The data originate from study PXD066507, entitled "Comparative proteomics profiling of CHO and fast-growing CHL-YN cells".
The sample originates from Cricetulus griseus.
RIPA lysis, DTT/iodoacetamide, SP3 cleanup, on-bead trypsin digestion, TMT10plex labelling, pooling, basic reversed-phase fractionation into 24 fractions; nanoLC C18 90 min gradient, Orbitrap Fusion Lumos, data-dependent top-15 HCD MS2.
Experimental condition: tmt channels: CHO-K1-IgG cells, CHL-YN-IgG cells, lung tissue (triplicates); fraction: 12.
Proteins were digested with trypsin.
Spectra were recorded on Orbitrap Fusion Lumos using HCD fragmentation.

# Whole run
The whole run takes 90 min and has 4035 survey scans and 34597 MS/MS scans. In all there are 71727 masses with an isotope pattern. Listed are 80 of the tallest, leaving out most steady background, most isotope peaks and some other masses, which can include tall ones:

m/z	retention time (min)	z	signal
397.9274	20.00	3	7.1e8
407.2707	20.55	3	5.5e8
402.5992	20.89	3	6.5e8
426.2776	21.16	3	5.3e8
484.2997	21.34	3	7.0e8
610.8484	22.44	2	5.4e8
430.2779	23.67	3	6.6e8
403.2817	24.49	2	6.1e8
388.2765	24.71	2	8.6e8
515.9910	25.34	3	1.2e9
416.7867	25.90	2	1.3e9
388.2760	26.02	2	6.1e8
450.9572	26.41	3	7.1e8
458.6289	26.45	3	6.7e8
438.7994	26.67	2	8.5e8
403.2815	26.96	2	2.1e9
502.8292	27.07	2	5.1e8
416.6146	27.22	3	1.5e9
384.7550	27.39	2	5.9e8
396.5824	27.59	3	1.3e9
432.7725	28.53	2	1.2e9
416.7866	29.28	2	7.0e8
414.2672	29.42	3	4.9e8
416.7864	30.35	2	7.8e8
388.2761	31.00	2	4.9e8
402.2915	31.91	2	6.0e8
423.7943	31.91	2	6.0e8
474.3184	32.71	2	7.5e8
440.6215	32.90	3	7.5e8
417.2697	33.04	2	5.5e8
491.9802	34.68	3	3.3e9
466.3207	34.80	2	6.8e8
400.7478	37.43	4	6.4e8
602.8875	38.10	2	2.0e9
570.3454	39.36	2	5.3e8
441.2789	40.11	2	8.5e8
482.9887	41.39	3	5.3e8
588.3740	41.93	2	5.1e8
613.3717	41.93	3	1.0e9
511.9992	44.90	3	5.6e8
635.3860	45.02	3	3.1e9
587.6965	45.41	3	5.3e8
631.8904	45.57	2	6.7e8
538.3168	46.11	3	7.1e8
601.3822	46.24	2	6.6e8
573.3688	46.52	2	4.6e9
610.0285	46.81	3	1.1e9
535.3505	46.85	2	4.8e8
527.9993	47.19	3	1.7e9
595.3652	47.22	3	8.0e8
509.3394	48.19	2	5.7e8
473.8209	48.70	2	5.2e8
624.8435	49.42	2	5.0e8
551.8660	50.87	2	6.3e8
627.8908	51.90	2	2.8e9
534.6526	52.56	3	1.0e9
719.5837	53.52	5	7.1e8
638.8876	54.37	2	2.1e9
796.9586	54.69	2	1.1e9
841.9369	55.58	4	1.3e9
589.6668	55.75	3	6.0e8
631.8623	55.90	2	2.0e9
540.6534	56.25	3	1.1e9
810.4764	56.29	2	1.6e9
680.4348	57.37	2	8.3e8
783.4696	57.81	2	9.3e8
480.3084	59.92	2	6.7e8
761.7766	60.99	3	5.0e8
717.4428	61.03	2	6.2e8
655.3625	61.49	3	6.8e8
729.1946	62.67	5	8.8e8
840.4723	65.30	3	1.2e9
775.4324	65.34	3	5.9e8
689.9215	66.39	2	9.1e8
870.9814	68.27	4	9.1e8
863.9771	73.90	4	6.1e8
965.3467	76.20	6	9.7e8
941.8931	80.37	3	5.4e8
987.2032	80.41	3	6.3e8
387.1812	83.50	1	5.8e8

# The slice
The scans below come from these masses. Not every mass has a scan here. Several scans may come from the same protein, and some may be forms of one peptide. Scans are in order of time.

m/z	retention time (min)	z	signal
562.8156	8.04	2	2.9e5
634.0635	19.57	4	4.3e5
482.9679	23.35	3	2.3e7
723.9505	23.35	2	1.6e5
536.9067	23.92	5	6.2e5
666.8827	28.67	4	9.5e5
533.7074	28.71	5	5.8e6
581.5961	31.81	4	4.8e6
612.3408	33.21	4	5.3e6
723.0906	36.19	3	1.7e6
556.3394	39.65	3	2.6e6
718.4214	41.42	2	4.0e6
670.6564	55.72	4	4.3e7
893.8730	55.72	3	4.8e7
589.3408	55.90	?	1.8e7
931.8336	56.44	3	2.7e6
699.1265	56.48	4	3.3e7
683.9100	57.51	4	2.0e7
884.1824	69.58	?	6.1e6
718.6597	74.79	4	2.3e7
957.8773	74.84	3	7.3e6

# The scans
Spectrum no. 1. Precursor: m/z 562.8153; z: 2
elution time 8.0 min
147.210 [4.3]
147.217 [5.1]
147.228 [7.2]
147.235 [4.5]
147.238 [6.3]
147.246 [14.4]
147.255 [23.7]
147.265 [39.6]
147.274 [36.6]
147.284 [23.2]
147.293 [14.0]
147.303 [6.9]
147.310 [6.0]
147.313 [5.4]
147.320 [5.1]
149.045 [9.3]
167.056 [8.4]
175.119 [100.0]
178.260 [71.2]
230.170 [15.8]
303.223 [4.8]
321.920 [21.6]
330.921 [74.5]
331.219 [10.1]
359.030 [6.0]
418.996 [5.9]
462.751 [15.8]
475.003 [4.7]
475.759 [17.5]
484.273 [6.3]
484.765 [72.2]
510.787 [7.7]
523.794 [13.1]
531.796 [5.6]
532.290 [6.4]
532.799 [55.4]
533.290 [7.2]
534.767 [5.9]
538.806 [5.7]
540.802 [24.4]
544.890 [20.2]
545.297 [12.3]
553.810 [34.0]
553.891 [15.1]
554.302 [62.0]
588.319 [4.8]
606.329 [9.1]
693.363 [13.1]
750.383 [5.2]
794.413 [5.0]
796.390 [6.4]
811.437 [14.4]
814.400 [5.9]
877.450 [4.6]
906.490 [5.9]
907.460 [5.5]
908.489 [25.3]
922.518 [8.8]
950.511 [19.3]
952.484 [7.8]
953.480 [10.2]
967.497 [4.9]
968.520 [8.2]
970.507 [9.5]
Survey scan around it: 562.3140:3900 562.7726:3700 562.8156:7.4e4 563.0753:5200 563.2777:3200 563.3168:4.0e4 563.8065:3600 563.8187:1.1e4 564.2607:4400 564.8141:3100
Best match: [TMT6plex]-TTSSSTRR
Estimated probability: 95%
Other contenders: -
Protein: Keratin, type II cytoskeletal 1 (KRT1, P04264, Homo sapiens) (or a close relative), a common contaminant
Fragment matches: 175.119: y1, 230.170: intact tag, 303.223: a1, 331.219: b1, 475.759: b7++, 553.810: parent-H2O++, 554.302: parent-NH3++, 588.319: b4-H2O, 606.329: b4, 693.363: b5, 794.413: b6, 922.518: a7, 950.511: b7

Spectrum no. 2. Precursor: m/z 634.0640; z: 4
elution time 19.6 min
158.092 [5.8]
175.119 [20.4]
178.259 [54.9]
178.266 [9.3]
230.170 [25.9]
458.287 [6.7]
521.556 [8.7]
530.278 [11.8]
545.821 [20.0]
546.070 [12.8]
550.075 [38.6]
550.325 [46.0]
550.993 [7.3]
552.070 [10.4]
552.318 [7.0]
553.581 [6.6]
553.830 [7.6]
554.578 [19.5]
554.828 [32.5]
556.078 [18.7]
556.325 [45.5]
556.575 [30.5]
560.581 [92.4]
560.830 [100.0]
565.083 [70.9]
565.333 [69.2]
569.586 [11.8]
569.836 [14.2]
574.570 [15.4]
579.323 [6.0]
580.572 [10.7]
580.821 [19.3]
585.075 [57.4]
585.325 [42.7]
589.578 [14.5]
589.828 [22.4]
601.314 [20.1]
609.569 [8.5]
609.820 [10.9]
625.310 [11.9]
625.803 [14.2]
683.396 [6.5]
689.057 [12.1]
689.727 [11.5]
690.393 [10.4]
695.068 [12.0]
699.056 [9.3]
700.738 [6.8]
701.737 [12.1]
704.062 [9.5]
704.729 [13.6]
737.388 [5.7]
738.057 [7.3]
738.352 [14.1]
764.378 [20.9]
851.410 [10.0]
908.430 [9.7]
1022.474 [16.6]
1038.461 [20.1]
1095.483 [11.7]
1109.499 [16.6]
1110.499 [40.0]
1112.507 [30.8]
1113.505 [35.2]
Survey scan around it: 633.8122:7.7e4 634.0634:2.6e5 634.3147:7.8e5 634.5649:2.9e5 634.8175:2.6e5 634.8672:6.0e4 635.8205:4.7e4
Best match: none found

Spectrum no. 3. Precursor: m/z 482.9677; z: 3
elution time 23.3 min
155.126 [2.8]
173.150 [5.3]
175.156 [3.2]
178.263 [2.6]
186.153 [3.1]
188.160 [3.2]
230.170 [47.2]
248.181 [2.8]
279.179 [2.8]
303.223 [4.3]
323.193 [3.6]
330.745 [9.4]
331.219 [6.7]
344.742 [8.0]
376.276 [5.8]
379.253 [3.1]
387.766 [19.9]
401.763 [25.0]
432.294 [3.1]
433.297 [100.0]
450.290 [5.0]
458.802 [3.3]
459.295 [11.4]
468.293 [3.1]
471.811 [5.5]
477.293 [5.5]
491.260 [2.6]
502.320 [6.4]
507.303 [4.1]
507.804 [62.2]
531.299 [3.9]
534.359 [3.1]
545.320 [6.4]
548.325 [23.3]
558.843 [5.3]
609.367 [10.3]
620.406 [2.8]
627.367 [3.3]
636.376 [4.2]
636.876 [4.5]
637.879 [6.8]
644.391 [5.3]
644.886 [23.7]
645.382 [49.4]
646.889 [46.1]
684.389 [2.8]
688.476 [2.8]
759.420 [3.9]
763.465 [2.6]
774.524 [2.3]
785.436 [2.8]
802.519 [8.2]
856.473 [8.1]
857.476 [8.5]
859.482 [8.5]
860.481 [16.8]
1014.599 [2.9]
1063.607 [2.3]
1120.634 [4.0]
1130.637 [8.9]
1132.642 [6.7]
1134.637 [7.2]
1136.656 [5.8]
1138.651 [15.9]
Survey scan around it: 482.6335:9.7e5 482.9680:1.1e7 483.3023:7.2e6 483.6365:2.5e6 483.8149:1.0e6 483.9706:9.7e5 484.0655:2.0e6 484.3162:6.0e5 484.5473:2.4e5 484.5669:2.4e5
Best match: [TMT6plex]-TK[TMT6plex]NPN[Deamidated]GK[TMT6plex]
Estimated probability: 99%
Other contenders: -
Protein: 7-dehydrocholesterol reductase (Dhcr7, A0A9J7JLT9)
Fragment matches: 230.170: intact tag, 303.223: a1, 323.193: y4++, 331.219: b1, 344.742: b2++, 376.276: y1, 401.763: b3++, 433.297: y2, 450.290: b4++, 477.293: parent-NH3+++, 507.804: b5++, 531.299: y3-NH3, 548.325: y3, 558.843: y6++, 627.367: y4-H2O, 645.382: y4, 684.389: internal-K[TMT6plex]NPN[Deamidated], 688.476: b2, 759.420: y5, 774.524: a3, 802.519: b3, 1014.599: b5

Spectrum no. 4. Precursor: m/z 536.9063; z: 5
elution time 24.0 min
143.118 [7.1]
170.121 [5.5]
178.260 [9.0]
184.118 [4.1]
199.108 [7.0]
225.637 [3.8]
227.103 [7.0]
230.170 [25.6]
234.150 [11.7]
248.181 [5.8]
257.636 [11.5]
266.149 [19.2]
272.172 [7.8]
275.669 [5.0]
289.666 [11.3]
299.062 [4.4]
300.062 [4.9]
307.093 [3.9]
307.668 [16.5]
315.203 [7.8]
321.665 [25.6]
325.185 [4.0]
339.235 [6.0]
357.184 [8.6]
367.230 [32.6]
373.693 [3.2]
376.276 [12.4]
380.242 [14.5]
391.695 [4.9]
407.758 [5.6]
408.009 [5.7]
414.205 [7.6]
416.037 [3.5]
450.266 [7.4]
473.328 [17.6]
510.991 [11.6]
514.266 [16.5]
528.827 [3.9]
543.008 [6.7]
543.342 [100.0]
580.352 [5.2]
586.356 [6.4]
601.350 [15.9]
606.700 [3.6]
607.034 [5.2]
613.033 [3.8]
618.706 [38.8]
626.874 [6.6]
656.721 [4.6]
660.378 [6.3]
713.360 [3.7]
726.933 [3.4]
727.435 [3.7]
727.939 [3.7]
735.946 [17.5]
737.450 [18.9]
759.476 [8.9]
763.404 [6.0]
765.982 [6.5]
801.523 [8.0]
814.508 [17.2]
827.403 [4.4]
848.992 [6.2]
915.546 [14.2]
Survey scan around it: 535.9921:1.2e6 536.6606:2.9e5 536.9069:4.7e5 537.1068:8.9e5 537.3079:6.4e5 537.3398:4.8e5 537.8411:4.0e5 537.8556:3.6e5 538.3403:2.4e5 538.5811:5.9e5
Best match: [TMT6plex]-HM[Oxidation]QANPEPPK[TMT6plex]K[TMT6plex]NNDK[TMT6plex]
Estimated probability: 99%
Other contenders: -
Protein: Ras suppressor protein 1 (Rsu1, G3HN65)
Fragment matches: 184.118: b1++, 199.108: internal-PE-CO, 227.103: internal-PE, 230.170: intact tag, 257.636: b2++, 321.665: b3++, 339.235: a1, 357.184: b4++, 367.230: b1, 376.276: y1, 414.205: b5++, 450.266: b2-CH4SO, 510.991: y7+++, 514.266: b2, 543.342: y8+++, 586.356: y9+++, 618.706: y10+++, 656.721: y11+++, 713.360: b4, 763.404: b5-CH4SO, 765.982: y7++, 814.508: y8++, 827.403: b5

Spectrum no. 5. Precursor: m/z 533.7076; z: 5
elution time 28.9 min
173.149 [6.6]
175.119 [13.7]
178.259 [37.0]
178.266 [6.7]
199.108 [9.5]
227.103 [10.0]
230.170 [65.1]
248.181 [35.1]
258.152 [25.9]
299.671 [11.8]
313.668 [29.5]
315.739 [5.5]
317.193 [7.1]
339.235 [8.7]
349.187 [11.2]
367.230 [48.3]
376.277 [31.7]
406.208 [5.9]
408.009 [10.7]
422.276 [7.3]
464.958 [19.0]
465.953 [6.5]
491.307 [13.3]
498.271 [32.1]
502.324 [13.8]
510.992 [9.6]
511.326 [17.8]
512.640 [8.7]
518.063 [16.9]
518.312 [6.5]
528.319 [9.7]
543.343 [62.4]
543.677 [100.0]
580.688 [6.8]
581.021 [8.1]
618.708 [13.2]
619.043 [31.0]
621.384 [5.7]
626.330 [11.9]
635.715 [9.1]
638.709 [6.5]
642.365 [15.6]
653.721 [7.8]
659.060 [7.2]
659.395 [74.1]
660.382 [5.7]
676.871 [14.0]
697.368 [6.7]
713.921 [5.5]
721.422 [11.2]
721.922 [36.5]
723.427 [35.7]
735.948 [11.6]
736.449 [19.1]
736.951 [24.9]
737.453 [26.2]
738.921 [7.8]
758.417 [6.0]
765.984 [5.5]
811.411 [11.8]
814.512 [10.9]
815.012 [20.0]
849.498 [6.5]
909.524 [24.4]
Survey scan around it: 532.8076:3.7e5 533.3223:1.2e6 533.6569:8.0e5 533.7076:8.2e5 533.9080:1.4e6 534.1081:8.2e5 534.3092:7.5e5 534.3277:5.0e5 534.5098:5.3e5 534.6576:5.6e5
Against scan 4, this peptide measures about 15.99 Da lighter. Shared peaks include scan 4's b1, y1, y7++, y7+++, y8++, y8+++ and y10+++. Moved by the same mass, divided by the ion's charge: scan 4's b2 to 498.271, b3++ to 313.668, b4 to 697.368, b4++ to 349.187, b5 to 811.411.
Best match: [TMT6plex]-HMQANPEPPK[TMT6plex]K[TMT6plex]NNDK[TMT6plex]
Estimated probability: 99%
Other contenders: -
Protein: Ras suppressor protein 1 (Rsu1, G3HN65)
Fragment matches: 230.170: intact tag, 313.668: b3++, 339.235: a1, 349.187: b4++, 367.230: b1, 376.277: y1, 406.208: b5++, 491.307: y2, 498.271: b2, 510.992: y7+++, 511.326: y7+++ isotope, 543.343: y8+++, 543.677: y8+++ isotope, 618.708: y10+++, 626.330: b3, 697.368: b4, 765.984: y7++, 811.411: b5, 814.512: y8++, 815.012: y8++ isotope

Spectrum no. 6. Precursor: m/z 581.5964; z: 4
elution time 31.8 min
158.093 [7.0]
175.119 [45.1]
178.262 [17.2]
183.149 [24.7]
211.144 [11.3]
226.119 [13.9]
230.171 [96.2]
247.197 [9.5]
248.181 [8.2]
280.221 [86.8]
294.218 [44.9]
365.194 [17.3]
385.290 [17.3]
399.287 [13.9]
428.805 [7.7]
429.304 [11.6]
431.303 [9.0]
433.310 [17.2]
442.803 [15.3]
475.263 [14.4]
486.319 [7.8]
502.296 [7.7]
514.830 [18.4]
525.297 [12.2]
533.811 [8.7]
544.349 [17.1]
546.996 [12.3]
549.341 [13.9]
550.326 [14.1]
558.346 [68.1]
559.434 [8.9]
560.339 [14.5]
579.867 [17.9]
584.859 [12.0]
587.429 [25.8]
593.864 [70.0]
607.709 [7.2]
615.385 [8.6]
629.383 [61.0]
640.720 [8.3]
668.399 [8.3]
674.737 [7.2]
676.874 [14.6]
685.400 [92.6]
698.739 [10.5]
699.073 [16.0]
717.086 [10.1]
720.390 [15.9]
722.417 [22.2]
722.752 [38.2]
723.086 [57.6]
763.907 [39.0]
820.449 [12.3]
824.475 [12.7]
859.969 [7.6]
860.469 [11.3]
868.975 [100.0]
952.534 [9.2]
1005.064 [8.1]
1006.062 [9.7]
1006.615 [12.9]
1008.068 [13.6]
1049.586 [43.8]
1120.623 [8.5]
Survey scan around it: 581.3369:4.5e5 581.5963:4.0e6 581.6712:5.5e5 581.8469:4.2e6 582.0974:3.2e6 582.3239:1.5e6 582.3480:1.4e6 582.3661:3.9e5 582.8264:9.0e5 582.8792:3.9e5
Best match: [TMT6plex]-K[TMT6plex]PLSSGSAAPQRPIATQR
Estimated probability: 99%
Other contenders: -
Protein: Microtubule-associated protein RP/EB family member 1 (Mapre1, G3HE84)
Fragment matches: 158.093: y1-NH3, 175.119: y1, 183.149: internal-PL-CO, 211.144: internal-PL, 226.119: internal-PQ, 230.171: intact tag, 294.218: b1++, 399.287: b3++, 442.803: b4++, 475.263: y4, 486.319: b5++, 514.830: b6++, 525.297: y9-NH3++, 533.811: y9++, 546.996: b12+++, 549.341: b7-H2O++, 558.346: b7++, 559.434: a1, 584.859: b8-H2O++, 587.429: b1, 593.864: b8++, 629.383: b9++, 640.720: b15+++, 676.874: y13++, 685.400: y6, 717.086: b17+++, 720.390: y14++, 763.907: y15++, 820.449: y16++, 824.475: y7-NH3, 859.969: y17-H2O++, 860.469: y17-NH3++, 868.975: y17++, 952.534: y8-NH3, 1049.586: y9-NH3, 1120.623: y10-NH3

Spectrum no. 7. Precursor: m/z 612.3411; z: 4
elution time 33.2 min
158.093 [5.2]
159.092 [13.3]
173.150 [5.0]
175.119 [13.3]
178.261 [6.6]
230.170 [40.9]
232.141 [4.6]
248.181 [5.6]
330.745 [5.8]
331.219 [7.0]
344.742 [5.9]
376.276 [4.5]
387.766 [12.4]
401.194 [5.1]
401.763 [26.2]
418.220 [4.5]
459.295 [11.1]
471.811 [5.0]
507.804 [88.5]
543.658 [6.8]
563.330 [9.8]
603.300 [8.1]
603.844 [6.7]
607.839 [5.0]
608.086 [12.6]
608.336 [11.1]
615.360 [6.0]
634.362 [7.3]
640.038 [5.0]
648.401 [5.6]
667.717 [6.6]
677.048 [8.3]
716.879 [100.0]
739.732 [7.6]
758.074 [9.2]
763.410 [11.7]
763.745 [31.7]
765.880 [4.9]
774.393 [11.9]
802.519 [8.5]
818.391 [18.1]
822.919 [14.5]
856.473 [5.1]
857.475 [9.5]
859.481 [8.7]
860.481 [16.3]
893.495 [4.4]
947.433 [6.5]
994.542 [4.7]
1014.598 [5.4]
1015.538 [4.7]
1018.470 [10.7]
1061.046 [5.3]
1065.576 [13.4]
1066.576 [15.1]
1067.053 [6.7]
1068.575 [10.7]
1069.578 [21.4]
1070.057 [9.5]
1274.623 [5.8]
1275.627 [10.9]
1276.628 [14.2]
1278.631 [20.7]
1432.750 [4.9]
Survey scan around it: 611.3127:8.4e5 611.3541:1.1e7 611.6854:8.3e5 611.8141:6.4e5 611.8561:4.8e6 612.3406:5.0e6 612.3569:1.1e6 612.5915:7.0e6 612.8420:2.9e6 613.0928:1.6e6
Against scan 3, this peptide measures about 999.45 Da heavier. The peaks in common include that scan's b1, b2++, b3, b3++, b5 and b5++. Moved by the same mass, divided by the ion's charge: that scan's y2 to 1432.750 (y11 here), y4++ to 822.919 (y13++ here).
Best match: [TMT6plex]-TK[TMT6plex]NPN[Deamidated]GK[TMT6plex]AESQGQWGR
Estimated probability: 99%
Other contenders: -
Protein: 7-dehydrocholesterol reductase (Dhcr7, A0A9J7JLT9)
Fragment matches: 158.093: y1-NH3, 159.092: imm W, 175.119: y1, 230.170: intact tag, 232.141: y2, 331.219: b1, 344.742: b2++, 401.194: y3-NH3, 401.763: b3++, 418.220: y3, 507.804: b5++, 543.658: b9+++, 603.300: y5, 607.839: parent-H2O++++, 608.086: parent-NH3++++, 608.336: parent-NH3++++ isotope, 615.360: b11+++, 634.362: b12+++, 677.048: b13+++, 716.879: y11++, 765.880: y12-NH3++, 774.393: y12++, 802.519: b3, 818.391: y7, 822.919: y13++, 947.433: y8, 1014.598: b5, 1018.470: y9, 1432.750: y11

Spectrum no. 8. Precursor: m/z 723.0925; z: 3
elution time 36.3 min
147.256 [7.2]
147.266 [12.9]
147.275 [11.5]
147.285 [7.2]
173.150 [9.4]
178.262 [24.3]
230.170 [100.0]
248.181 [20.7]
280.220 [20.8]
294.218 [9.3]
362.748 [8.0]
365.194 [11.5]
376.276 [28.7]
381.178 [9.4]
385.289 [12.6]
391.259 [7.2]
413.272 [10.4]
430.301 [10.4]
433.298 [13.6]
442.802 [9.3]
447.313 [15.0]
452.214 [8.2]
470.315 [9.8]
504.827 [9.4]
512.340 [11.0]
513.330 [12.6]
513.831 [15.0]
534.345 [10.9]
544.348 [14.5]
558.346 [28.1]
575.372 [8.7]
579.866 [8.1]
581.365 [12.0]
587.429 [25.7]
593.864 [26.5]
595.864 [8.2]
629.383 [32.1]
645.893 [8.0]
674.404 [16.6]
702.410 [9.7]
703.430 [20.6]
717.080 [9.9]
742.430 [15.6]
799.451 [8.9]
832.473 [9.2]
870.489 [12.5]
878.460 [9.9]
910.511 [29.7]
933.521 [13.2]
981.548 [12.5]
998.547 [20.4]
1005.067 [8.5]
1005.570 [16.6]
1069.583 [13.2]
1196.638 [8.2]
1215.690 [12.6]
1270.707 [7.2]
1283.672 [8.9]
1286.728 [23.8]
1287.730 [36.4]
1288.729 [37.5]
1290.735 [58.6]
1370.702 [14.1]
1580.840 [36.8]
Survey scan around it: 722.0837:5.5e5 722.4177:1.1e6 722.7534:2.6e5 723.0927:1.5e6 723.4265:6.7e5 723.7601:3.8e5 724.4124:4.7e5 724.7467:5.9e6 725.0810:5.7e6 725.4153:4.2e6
Relative to scan 6, this peptide measures about 156.10 Da lighter. Recurring here: scan 6's b1, b1++, b4++, b7++, b8++ and b9++.
Best match: [TMT6plex]-K[TMT6plex]PLSSGSAAPQRPIATQ
Estimated probability: 90%
Other contenders: -
Protein: Microtubule-associated protein RP/EB family member 1 (Mapre1, G3HE84)
Fragment matches: 230.170: intact tag, 294.218: b1++, 442.802: b4++, 558.346: b7++, 587.429: b1, 593.864: b8++, 629.383: b9++, 910.511: y8, 981.548: y9, 1196.638: y12, 1283.672: y13, 1370.702: y14, 1580.840: y16

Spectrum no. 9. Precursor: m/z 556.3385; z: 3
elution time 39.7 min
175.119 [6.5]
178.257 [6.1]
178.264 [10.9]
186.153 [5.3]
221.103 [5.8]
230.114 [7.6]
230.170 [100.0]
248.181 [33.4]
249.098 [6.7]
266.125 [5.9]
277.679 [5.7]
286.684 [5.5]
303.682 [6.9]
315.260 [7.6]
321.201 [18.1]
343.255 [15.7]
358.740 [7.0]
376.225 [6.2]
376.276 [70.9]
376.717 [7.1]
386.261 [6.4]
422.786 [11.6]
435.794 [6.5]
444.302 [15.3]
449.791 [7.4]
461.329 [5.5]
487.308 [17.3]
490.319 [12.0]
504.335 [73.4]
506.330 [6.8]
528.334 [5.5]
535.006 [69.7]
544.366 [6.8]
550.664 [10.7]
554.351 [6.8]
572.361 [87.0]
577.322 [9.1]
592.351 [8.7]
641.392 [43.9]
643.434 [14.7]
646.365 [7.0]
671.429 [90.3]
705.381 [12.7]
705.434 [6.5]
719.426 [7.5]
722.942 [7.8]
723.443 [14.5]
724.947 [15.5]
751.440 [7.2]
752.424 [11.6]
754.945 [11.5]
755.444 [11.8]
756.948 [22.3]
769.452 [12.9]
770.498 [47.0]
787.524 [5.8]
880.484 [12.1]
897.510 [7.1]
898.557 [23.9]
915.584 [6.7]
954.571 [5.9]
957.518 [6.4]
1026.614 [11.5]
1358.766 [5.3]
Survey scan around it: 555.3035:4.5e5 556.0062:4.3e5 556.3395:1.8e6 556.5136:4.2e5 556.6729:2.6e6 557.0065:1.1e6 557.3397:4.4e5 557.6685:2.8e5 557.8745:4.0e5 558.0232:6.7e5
Best match: [TMT6plex]-ITQVVQQHQK[TMT6plex]
Estimated probability: 99%
Other contenders: -
Protein: N-acetylgalactosamine-6-sulfatase (Galns, A0A9J7JF32)
Fragment matches: 230.114: internal-TQ, 230.170: intact tag, 266.125: internal-QH, 315.260: a1, 321.201: y3++, 343.255: b1, 376.276: y1, 376.717: y4-NH3++, 444.302: b2, 487.308: y2-NH3, 504.335: y2, 544.366: a3, 550.664: parent-NH3+++, 554.351: b3-H2O, 572.361: b3, 641.392: y3, 643.434: a4, 646.365: b9++, 671.429: b4, 751.440: y4-H2O, 752.424: y4-NH3, 769.452: y4, 770.498: b5, 880.484: y5-NH3, 897.510: y5, 898.557: b6, 1026.614: b7

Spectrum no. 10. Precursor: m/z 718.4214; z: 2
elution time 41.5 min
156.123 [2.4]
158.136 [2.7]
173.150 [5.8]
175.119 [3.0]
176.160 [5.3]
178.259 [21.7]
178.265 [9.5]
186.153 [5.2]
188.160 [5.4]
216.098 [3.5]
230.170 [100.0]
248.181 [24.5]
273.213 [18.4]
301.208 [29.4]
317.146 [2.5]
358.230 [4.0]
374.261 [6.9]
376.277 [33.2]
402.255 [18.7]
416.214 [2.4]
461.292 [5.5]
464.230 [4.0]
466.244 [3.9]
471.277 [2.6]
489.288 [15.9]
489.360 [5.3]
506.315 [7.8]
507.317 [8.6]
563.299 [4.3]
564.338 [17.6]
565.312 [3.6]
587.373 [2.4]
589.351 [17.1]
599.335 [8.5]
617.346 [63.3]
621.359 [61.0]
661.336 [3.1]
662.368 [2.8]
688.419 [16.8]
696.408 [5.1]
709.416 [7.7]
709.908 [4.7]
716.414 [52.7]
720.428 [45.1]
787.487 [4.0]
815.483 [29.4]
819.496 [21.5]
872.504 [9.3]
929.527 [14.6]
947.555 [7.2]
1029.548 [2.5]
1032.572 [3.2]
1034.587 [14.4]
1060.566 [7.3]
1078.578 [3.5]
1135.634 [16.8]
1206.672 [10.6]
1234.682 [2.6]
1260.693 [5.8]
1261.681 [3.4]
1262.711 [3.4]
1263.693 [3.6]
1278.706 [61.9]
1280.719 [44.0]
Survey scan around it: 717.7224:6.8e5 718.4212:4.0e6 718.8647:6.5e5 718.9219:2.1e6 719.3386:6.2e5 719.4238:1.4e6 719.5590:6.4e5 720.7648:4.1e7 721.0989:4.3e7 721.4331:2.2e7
Best match: [TMT6plex]-ATSQVVGGMK[TMT6plex]
Estimated probability: 99%
Other contenders: -
Protein: Kininogen-1 (I79_016097, G3HYG4)
Fragment matches: 216.098: internal-SQ, 230.170: intact tag, 273.213: a1, 301.208: b1, 317.146: internal-TSQ, 374.261: a2, 376.277: y1, 402.255: b2, 416.214: internal-TSQV, 461.292: a3, 471.277: b3-H2O, 489.288: b3, 507.317: y2, 564.338: y3, 589.351: a4, 599.335: b4-H2O, 617.346: b4, 621.359: y4, 688.419: a5, 709.416: parent-H2O++, 709.908: parent-NH3++, 716.414: b5, 720.428: y5, 787.487: a6, 815.483: b6, 819.496: y6, 872.504: b7, 929.527: b8, 947.555: y7, 1032.572: a9, 1034.587: y8, 1060.566: b9, 1135.634: y9

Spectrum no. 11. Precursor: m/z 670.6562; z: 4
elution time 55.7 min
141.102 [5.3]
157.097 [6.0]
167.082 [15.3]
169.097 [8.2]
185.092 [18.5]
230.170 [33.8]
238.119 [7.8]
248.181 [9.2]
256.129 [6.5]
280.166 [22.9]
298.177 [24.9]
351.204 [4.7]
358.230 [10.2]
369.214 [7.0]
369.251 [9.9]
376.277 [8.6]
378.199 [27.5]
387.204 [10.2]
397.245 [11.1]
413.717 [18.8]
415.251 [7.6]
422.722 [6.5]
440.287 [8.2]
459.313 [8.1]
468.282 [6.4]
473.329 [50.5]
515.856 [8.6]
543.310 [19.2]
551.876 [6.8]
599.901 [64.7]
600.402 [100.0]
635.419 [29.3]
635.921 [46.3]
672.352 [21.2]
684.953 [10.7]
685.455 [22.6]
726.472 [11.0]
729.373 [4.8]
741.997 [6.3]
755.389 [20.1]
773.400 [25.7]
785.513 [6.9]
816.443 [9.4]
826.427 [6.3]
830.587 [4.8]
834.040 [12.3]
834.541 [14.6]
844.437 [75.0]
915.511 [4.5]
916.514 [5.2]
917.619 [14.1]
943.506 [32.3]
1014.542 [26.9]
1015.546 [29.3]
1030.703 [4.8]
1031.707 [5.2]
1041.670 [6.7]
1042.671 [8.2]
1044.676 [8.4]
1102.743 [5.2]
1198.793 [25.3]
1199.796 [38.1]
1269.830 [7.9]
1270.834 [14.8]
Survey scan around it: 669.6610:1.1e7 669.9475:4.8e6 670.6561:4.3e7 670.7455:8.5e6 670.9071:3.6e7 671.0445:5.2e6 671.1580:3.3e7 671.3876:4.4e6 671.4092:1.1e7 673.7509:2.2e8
Best match: [TMT6plex]-QGQETAVAPSLVAPALSK[TMT6plex]PK[TMT6plex]
Estimated probability: 99%
Other contenders: -
Protein: Microtubule-associated protein RP/EB family member 1 (Mapre1, G3HE84)
Fragment matches: 141.102: internal-AP-CO, 157.097: internal-PS-CO, 167.082: internal-PS-H2O, 169.097: internal-AP, 185.092: internal-PS, 230.170: intact tag, 238.119: internal-APS-H2O, 256.129: internal-APS, 280.166: internal-PSL-H2O, 298.177: internal-PSL, 358.230: b1, 369.214: internal-APSL, 376.277: y1, 397.245: internal-PSLV, 415.251: b2, 459.313: y4++, 468.282: internal-PSLVA, 473.329: y2, 515.856: y5++, 543.310: b3, 599.901: y7++, 635.419: y8++, 672.352: b4, 684.953: y9++, 726.472: internal-PALSK[TMT6plex], 755.389: b5-H2O, 773.400: b5, 816.443: a6, 826.427: b6-H2O, 830.587: y3, 844.437: b6, 915.511: a7, 916.514: a7 isotope, 917.619: y4, 943.506: b7, 1014.542: b8, 1015.546: b8 isotope, 1030.703: y5, 1031.707: y5 isotope, 1198.793: y7, 1269.830: y8

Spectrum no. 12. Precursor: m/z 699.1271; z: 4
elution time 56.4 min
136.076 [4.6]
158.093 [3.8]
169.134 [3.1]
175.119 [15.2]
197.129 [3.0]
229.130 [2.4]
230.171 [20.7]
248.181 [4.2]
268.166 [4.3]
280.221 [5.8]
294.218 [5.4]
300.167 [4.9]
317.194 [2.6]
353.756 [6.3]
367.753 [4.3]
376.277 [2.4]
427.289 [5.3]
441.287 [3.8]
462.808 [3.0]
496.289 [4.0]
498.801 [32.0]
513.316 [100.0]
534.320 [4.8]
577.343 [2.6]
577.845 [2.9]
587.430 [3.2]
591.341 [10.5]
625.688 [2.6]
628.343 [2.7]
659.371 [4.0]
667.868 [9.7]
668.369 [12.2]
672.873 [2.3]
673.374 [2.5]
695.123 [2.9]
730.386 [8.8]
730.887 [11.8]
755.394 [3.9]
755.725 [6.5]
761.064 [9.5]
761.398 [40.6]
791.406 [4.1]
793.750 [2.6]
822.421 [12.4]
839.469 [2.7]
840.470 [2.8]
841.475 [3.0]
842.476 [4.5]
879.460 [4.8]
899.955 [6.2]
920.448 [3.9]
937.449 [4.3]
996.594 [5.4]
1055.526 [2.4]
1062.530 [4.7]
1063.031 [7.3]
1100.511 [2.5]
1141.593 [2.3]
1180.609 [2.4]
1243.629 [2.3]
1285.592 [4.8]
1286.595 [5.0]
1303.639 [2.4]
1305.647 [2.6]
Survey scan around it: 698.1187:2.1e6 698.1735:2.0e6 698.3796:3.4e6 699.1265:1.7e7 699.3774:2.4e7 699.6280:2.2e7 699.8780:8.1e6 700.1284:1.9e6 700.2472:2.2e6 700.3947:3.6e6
Best match: [TMT6plex]-K[TMT6plex]FFDANYDGK[TMT6plex]EYDPVAAR
Estimated probability: 99%
Other contenders: -
Protein: Microtubule-associated protein RP/EB family member 1 (Mapre1, G3HE84)
Fragment matches: 136.076: imm Y, 158.093: y1-NH3, 169.134: internal-PV-CO, 175.119: y1, 197.129: internal-PV, 229.130: y2-NH3, 230.171: intact tag, 268.166: internal-PVA, 294.218: b1++, 300.167: y3-NH3, 317.194: y3, 367.753: b2++, 441.287: b3++, 496.289: y5-NH3, 498.801: b4++, 513.316: y5, 534.320: b5++, 587.430: b1, 591.341: b6++, 628.343: y6, 667.868: y10++, 668.369: b11+++, 672.873: b7++, 673.374: b7++ isotope, 730.386: b8++, 730.887: b8++ isotope, 761.064: b13+++, 791.406: y7, 920.448: y8, 996.594: b4, 1180.609: b14-H2O++

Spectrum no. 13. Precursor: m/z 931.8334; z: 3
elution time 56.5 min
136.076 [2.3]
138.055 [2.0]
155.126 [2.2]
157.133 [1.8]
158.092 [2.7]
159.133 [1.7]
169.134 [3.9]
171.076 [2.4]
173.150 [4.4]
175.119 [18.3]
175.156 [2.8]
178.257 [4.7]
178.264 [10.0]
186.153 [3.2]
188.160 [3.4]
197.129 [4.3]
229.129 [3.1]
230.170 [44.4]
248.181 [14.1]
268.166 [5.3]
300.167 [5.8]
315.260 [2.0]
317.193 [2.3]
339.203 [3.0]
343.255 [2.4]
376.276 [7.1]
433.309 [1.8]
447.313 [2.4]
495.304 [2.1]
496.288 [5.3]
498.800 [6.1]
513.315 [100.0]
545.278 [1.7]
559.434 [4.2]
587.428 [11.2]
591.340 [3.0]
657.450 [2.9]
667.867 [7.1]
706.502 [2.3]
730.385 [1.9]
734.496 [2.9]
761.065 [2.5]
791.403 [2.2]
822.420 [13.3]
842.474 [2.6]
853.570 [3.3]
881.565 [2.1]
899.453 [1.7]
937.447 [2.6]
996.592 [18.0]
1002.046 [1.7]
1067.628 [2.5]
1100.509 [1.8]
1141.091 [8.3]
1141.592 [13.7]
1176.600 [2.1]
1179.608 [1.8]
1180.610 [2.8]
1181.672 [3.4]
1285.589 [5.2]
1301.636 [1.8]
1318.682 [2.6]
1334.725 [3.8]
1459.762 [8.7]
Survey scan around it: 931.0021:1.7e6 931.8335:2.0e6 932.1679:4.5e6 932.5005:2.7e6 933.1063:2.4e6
Same neutral mass as scan 12, in a different charge state and at about the same time. Shared peaks include scan 12's b4++, b6++, b8++, y1, y3, y5, y7 and y10++.
Best match: [TMT6plex]-K[TMT6plex]FFDANYDGK[TMT6plex]EYDPVAAR
Estimated probability: 99%
Other contenders: -
Protein: Microtubule-associated protein RP/EB family member 1 (Mapre1, G3HE84)
Fragment matches: 136.076: imm Y, 158.092: y1-NH3, 169.134: internal-PV-CO, 175.119: y1, 197.129: internal-PV, 229.129: y2-NH3, 230.170: intact tag, 268.166: internal-PVA, 300.167: y3-NH3, 317.193: y3, 339.203: internal-PVAA, 496.288: y5-NH3, 498.800: b4++, 513.315: y5, 559.434: a1, 587.428: b1, 591.340: b6++, 667.867: y10++, 706.502: a2, 730.385: b8++, 734.496: b2, 791.403: y7, 853.570: a3, 881.565: b3, 899.453: y14++, 996.592: b4, 1002.046: b11++, 1067.628: b5, 1141.091: b13++, 1141.592: b13++ isotope, 1180.610: b14-H2O++, 1181.672: b6, 1334.725: y10, 1459.762: b8

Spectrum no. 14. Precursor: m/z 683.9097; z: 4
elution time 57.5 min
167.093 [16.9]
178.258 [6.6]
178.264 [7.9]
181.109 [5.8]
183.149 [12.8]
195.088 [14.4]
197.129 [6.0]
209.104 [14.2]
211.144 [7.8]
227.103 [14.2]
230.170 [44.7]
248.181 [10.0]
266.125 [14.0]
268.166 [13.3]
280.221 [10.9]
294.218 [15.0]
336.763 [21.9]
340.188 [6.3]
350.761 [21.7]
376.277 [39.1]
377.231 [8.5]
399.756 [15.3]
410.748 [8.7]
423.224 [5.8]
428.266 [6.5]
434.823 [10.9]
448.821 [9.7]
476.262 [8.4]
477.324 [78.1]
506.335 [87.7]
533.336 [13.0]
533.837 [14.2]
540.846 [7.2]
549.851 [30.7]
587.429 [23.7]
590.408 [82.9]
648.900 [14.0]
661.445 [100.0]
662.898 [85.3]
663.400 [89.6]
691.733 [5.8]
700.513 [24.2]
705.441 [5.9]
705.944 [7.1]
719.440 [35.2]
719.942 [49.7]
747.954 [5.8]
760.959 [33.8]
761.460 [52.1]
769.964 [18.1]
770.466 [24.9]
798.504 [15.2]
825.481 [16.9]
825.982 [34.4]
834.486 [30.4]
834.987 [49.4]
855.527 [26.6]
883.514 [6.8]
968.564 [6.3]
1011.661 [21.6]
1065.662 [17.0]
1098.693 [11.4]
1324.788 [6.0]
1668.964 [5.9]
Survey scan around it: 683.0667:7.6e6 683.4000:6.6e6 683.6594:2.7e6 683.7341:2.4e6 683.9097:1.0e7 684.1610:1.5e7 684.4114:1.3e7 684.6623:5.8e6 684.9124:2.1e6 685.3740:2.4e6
Best match: [TMT6plex]-K[TMT6plex]IPVDSPELTEPLGHAITK[TMT6plex]
Estimated probability: 99%
Other contenders: -
Protein: Kininogen-1 (I79_016097, G3HYG4)
Fragment matches: 167.093: internal-GH-CO, 181.109: internal-HA-CO, 183.149: internal-IP-CO, 195.088: internal-GH, 197.129: internal-PV, 209.104: internal-HA, 211.144: internal-IP, 227.103: internal-PE, 230.170: intact tag, 266.125: internal-GHA, 268.166: internal-PLG, 294.218: b1++, 340.188: internal-PEL, 350.761: b2++, 376.277: y1, 399.756: y5++, 428.266: y6++, 448.821: b4++, 476.262: internal-PLGHA, 477.324: y2, 506.335: b5++, 533.336: y8++, 533.837: y8++ isotope, 540.846: b6-H2O++, 549.851: b6++, 587.429: b1, 590.408: y3, 661.445: y4, 662.898: b8++, 663.400: b8++ isotope, 700.513: b2, 719.440: b9++, 719.942: b9++ isotope, 760.959: b10-H2O++, 761.460: b10-H2O++ isotope, 769.964: b10++, 770.466: b10++ isotope, 798.504: y5, 825.481: b11-H2O++, 834.486: b11++, 834.987: b11++ isotope, 855.527: y6, 1011.661: b5, 1065.662: y8, 1098.693: b6, 1324.788: b8

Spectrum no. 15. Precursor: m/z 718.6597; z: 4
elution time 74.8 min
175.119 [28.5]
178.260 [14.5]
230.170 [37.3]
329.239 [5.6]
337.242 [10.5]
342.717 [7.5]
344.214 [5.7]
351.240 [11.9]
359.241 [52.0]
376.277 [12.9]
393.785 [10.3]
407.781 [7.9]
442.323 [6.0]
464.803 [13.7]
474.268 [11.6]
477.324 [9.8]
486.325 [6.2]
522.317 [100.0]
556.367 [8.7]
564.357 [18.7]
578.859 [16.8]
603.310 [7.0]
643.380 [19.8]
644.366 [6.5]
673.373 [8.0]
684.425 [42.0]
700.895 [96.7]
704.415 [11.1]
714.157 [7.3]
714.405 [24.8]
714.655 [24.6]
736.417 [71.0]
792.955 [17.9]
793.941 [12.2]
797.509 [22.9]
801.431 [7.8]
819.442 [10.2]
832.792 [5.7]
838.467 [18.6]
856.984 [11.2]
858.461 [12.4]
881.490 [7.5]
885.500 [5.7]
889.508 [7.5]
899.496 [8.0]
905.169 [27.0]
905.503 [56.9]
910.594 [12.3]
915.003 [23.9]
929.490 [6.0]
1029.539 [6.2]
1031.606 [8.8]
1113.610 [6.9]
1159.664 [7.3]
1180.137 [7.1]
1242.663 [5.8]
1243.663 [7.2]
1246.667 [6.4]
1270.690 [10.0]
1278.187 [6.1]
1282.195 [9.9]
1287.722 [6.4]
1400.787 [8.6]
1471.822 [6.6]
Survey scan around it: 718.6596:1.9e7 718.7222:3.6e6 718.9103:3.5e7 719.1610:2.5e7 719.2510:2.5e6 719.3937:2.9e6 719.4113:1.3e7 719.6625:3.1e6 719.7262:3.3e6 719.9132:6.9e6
Best match: [TMT6plex]-NK[TMT6plex]LNDLEDALQQAK[TMT6plex]EDLAR
Estimated probability: 99%
Other contenders: -
Protein: Keratin, type II cytoskeletal 1 (KRT1, P04264, Homo sapiens) (or a close relative), a common contaminant
Fragment matches: 175.119: y1, 230.170: intact tag, 344.214: b1, 351.240: b2++, 359.241: y3, 407.781: b3++, 464.803: b4++, 474.268: y4, 522.317: b5++, 578.859: b6++, 603.310: y5, 643.380: b7++, 644.366: y9++, 673.373: internal-AK[TMT6plex]ED, 700.895: b8++, 714.157: parent-H2O++++, 714.405: parent-NH3++++, 714.655: parent-NH3++++ isotope, 736.417: b9++, 792.955: b10++, 793.941: y12++, 838.467: b16+++, 856.984: b11++, 858.461: y13++, 910.594: b4-H2O, 915.003: y14++, 1029.539: y16++, 1031.606: y7, 1159.664: y8, 1270.690: y9-NH3, 1287.722: y9, 1400.787: b8, 1471.822: b9

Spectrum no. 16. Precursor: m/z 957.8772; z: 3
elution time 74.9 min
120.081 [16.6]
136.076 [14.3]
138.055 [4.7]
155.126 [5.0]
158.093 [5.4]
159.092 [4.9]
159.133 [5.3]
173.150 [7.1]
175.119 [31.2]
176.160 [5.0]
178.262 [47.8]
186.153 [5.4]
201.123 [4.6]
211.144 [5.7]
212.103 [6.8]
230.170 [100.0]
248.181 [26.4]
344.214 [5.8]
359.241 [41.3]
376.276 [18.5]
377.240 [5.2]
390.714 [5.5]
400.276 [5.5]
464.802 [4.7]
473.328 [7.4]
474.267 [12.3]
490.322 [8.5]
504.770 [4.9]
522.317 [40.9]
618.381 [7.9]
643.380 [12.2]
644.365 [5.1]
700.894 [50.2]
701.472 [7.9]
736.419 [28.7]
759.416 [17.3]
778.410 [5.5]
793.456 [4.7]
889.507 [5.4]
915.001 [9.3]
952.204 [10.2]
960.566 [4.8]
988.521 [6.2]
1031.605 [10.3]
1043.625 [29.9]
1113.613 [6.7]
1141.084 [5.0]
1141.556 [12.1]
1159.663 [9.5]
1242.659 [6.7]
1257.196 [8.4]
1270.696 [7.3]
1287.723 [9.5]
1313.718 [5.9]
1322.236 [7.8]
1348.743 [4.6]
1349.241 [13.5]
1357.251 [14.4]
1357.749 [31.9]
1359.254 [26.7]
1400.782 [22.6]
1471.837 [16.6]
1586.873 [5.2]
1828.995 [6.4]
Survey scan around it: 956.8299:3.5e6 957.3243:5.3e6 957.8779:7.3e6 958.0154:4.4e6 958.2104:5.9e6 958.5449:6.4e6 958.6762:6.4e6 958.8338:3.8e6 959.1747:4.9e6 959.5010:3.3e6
Same neutral mass as scan 15, in a different charge state and at about the same time. Shared peaks include scan 15's y1, y3, y4, y7, y8, y9, y9++ and y14++.
Best match: [TMT6plex]-NK[TMT6plex]LNDLEDALQQAK[TMT6plex]EDLAR
Estimated probability: 99%
Other contenders: -
Protein: Keratin, type II cytoskeletal 1 (KRT1, P04264, Homo sapiens) (or a close relative), a common contaminant
Fragment matches: 158.093: y1-NH3, 175.119: y1, 230.170: intact tag, 344.214: b1, 359.241: y3, 464.802: b4++, 474.267: y4, 522.317: b5++, 643.380: b7++, 644.365: y9++, 700.894: b8++, 701.472: b2, 736.419: b9++, 915.001: y14++, 952.204: parent-NH3+++, 960.566: y6, 1031.605: y7, 1043.625: b5, 1159.663: y8, 1257.196: b16++, 1270.696: y9-NH3, 1287.723: y9, 1400.782: b8, 1586.873: y12, 1828.995: y14

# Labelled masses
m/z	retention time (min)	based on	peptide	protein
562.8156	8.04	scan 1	[TMT6plex]-TTSSSTRR	KRT1 of Homo sapiens (or a close relative), a contaminant
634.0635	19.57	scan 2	unknown	-
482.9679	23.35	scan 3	[TMT6plex]-TK[TMT6plex]NPN[Deamidated]GK[TMT6plex]	Dhcr7
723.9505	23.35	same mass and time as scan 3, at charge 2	[TMT6plex]-TK[TMT6plex]NPN[Deamidated]GK[TMT6plex]	Dhcr7
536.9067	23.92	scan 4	[TMT6plex]-HM[Oxidation]QANPEPPK[TMT6plex]K[TMT6plex]NNDK[TMT6plex]	Rsu1
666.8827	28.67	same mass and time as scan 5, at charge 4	[TMT6plex]-HMQANPEPPK[TMT6plex]K[TMT6plex]NNDK[TMT6plex]	Rsu1
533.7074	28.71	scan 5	[TMT6plex]-HMQANPEPPK[TMT6plex]K[TMT6plex]NNDK[TMT6plex]	Rsu1
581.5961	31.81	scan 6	[TMT6plex]-K[TMT6plex]PLSSGSAAPQRPIATQR	Mapre1
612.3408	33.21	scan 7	[TMT6plex]-TK[TMT6plex]NPN[Deamidated]GK[TMT6plex]AESQGQWGR	Dhcr7
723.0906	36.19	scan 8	[TMT6plex]-K[TMT6plex]PLSSGSAAPQRPIATQ	Mapre1
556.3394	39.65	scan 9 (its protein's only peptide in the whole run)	[TMT6plex]-ITQVVQQHQK[TMT6plex]	Galns (rests on one peptide)
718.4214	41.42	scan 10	[TMT6plex]-ATSQVVGGMK[TMT6plex]	Kininogen-1 (G3HYG4)
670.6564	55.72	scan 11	[TMT6plex]-QGQETAVAPSLVAPALSK[TMT6plex]PK[TMT6plex]	Mapre1
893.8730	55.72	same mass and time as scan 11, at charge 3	[TMT6plex]-QGQETAVAPSLVAPALSK[TMT6plex]PK[TMT6plex]	Mapre1
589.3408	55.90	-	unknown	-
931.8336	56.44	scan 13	[TMT6plex]-K[TMT6plex]FFDANYDGK[TMT6plex]EYDPVAAR	Mapre1
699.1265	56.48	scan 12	[TMT6plex]-K[TMT6plex]FFDANYDGK[TMT6plex]EYDPVAAR	Mapre1
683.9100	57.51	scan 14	[TMT6plex]-K[TMT6plex]IPVDSPELTEPLGHAITK[TMT6plex]	Kininogen-1 (G3HYG4)
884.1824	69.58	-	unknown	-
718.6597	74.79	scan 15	[TMT6plex]-NK[TMT6plex]LNDLEDALQQAK[TMT6plex]EDLAR	KRT1 of Homo sapiens (or a close relative), a contaminant
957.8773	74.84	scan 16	[TMT6plex]-NK[TMT6plex]LNDLEDALQQAK[TMT6plex]EDLAR	KRT1 of Homo sapiens (or a close relative), a contaminant

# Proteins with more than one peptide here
- Scans 1, 15 and 16: 2 peptides of Keratin, type II cytoskeletal 1 (KRT1, P04264, Homo sapiens), a common contaminant. These scans cover residues 31-38 and 442-460 of its 644 residues.
- Scans 3 and 7: 2 peptides of 7-dehydrocholesterol reductase (Dhcr7, A0A9J7JLT9). These scans cover residues 44-59 of its 503 residues.
- Scans 6, 8, 11, 12 and 13: 4 peptides of Microtubule-associated protein RP/EB family member 1 (Mapre1, G3HE84). These scans cover residues 113-168 of its 268 residues.
- Scans 10 and 14: 2 peptides of Kininogen-1 (I79_016097, G3HYG4). These scans cover residues 401-419 and 438-447 of its 574 residues.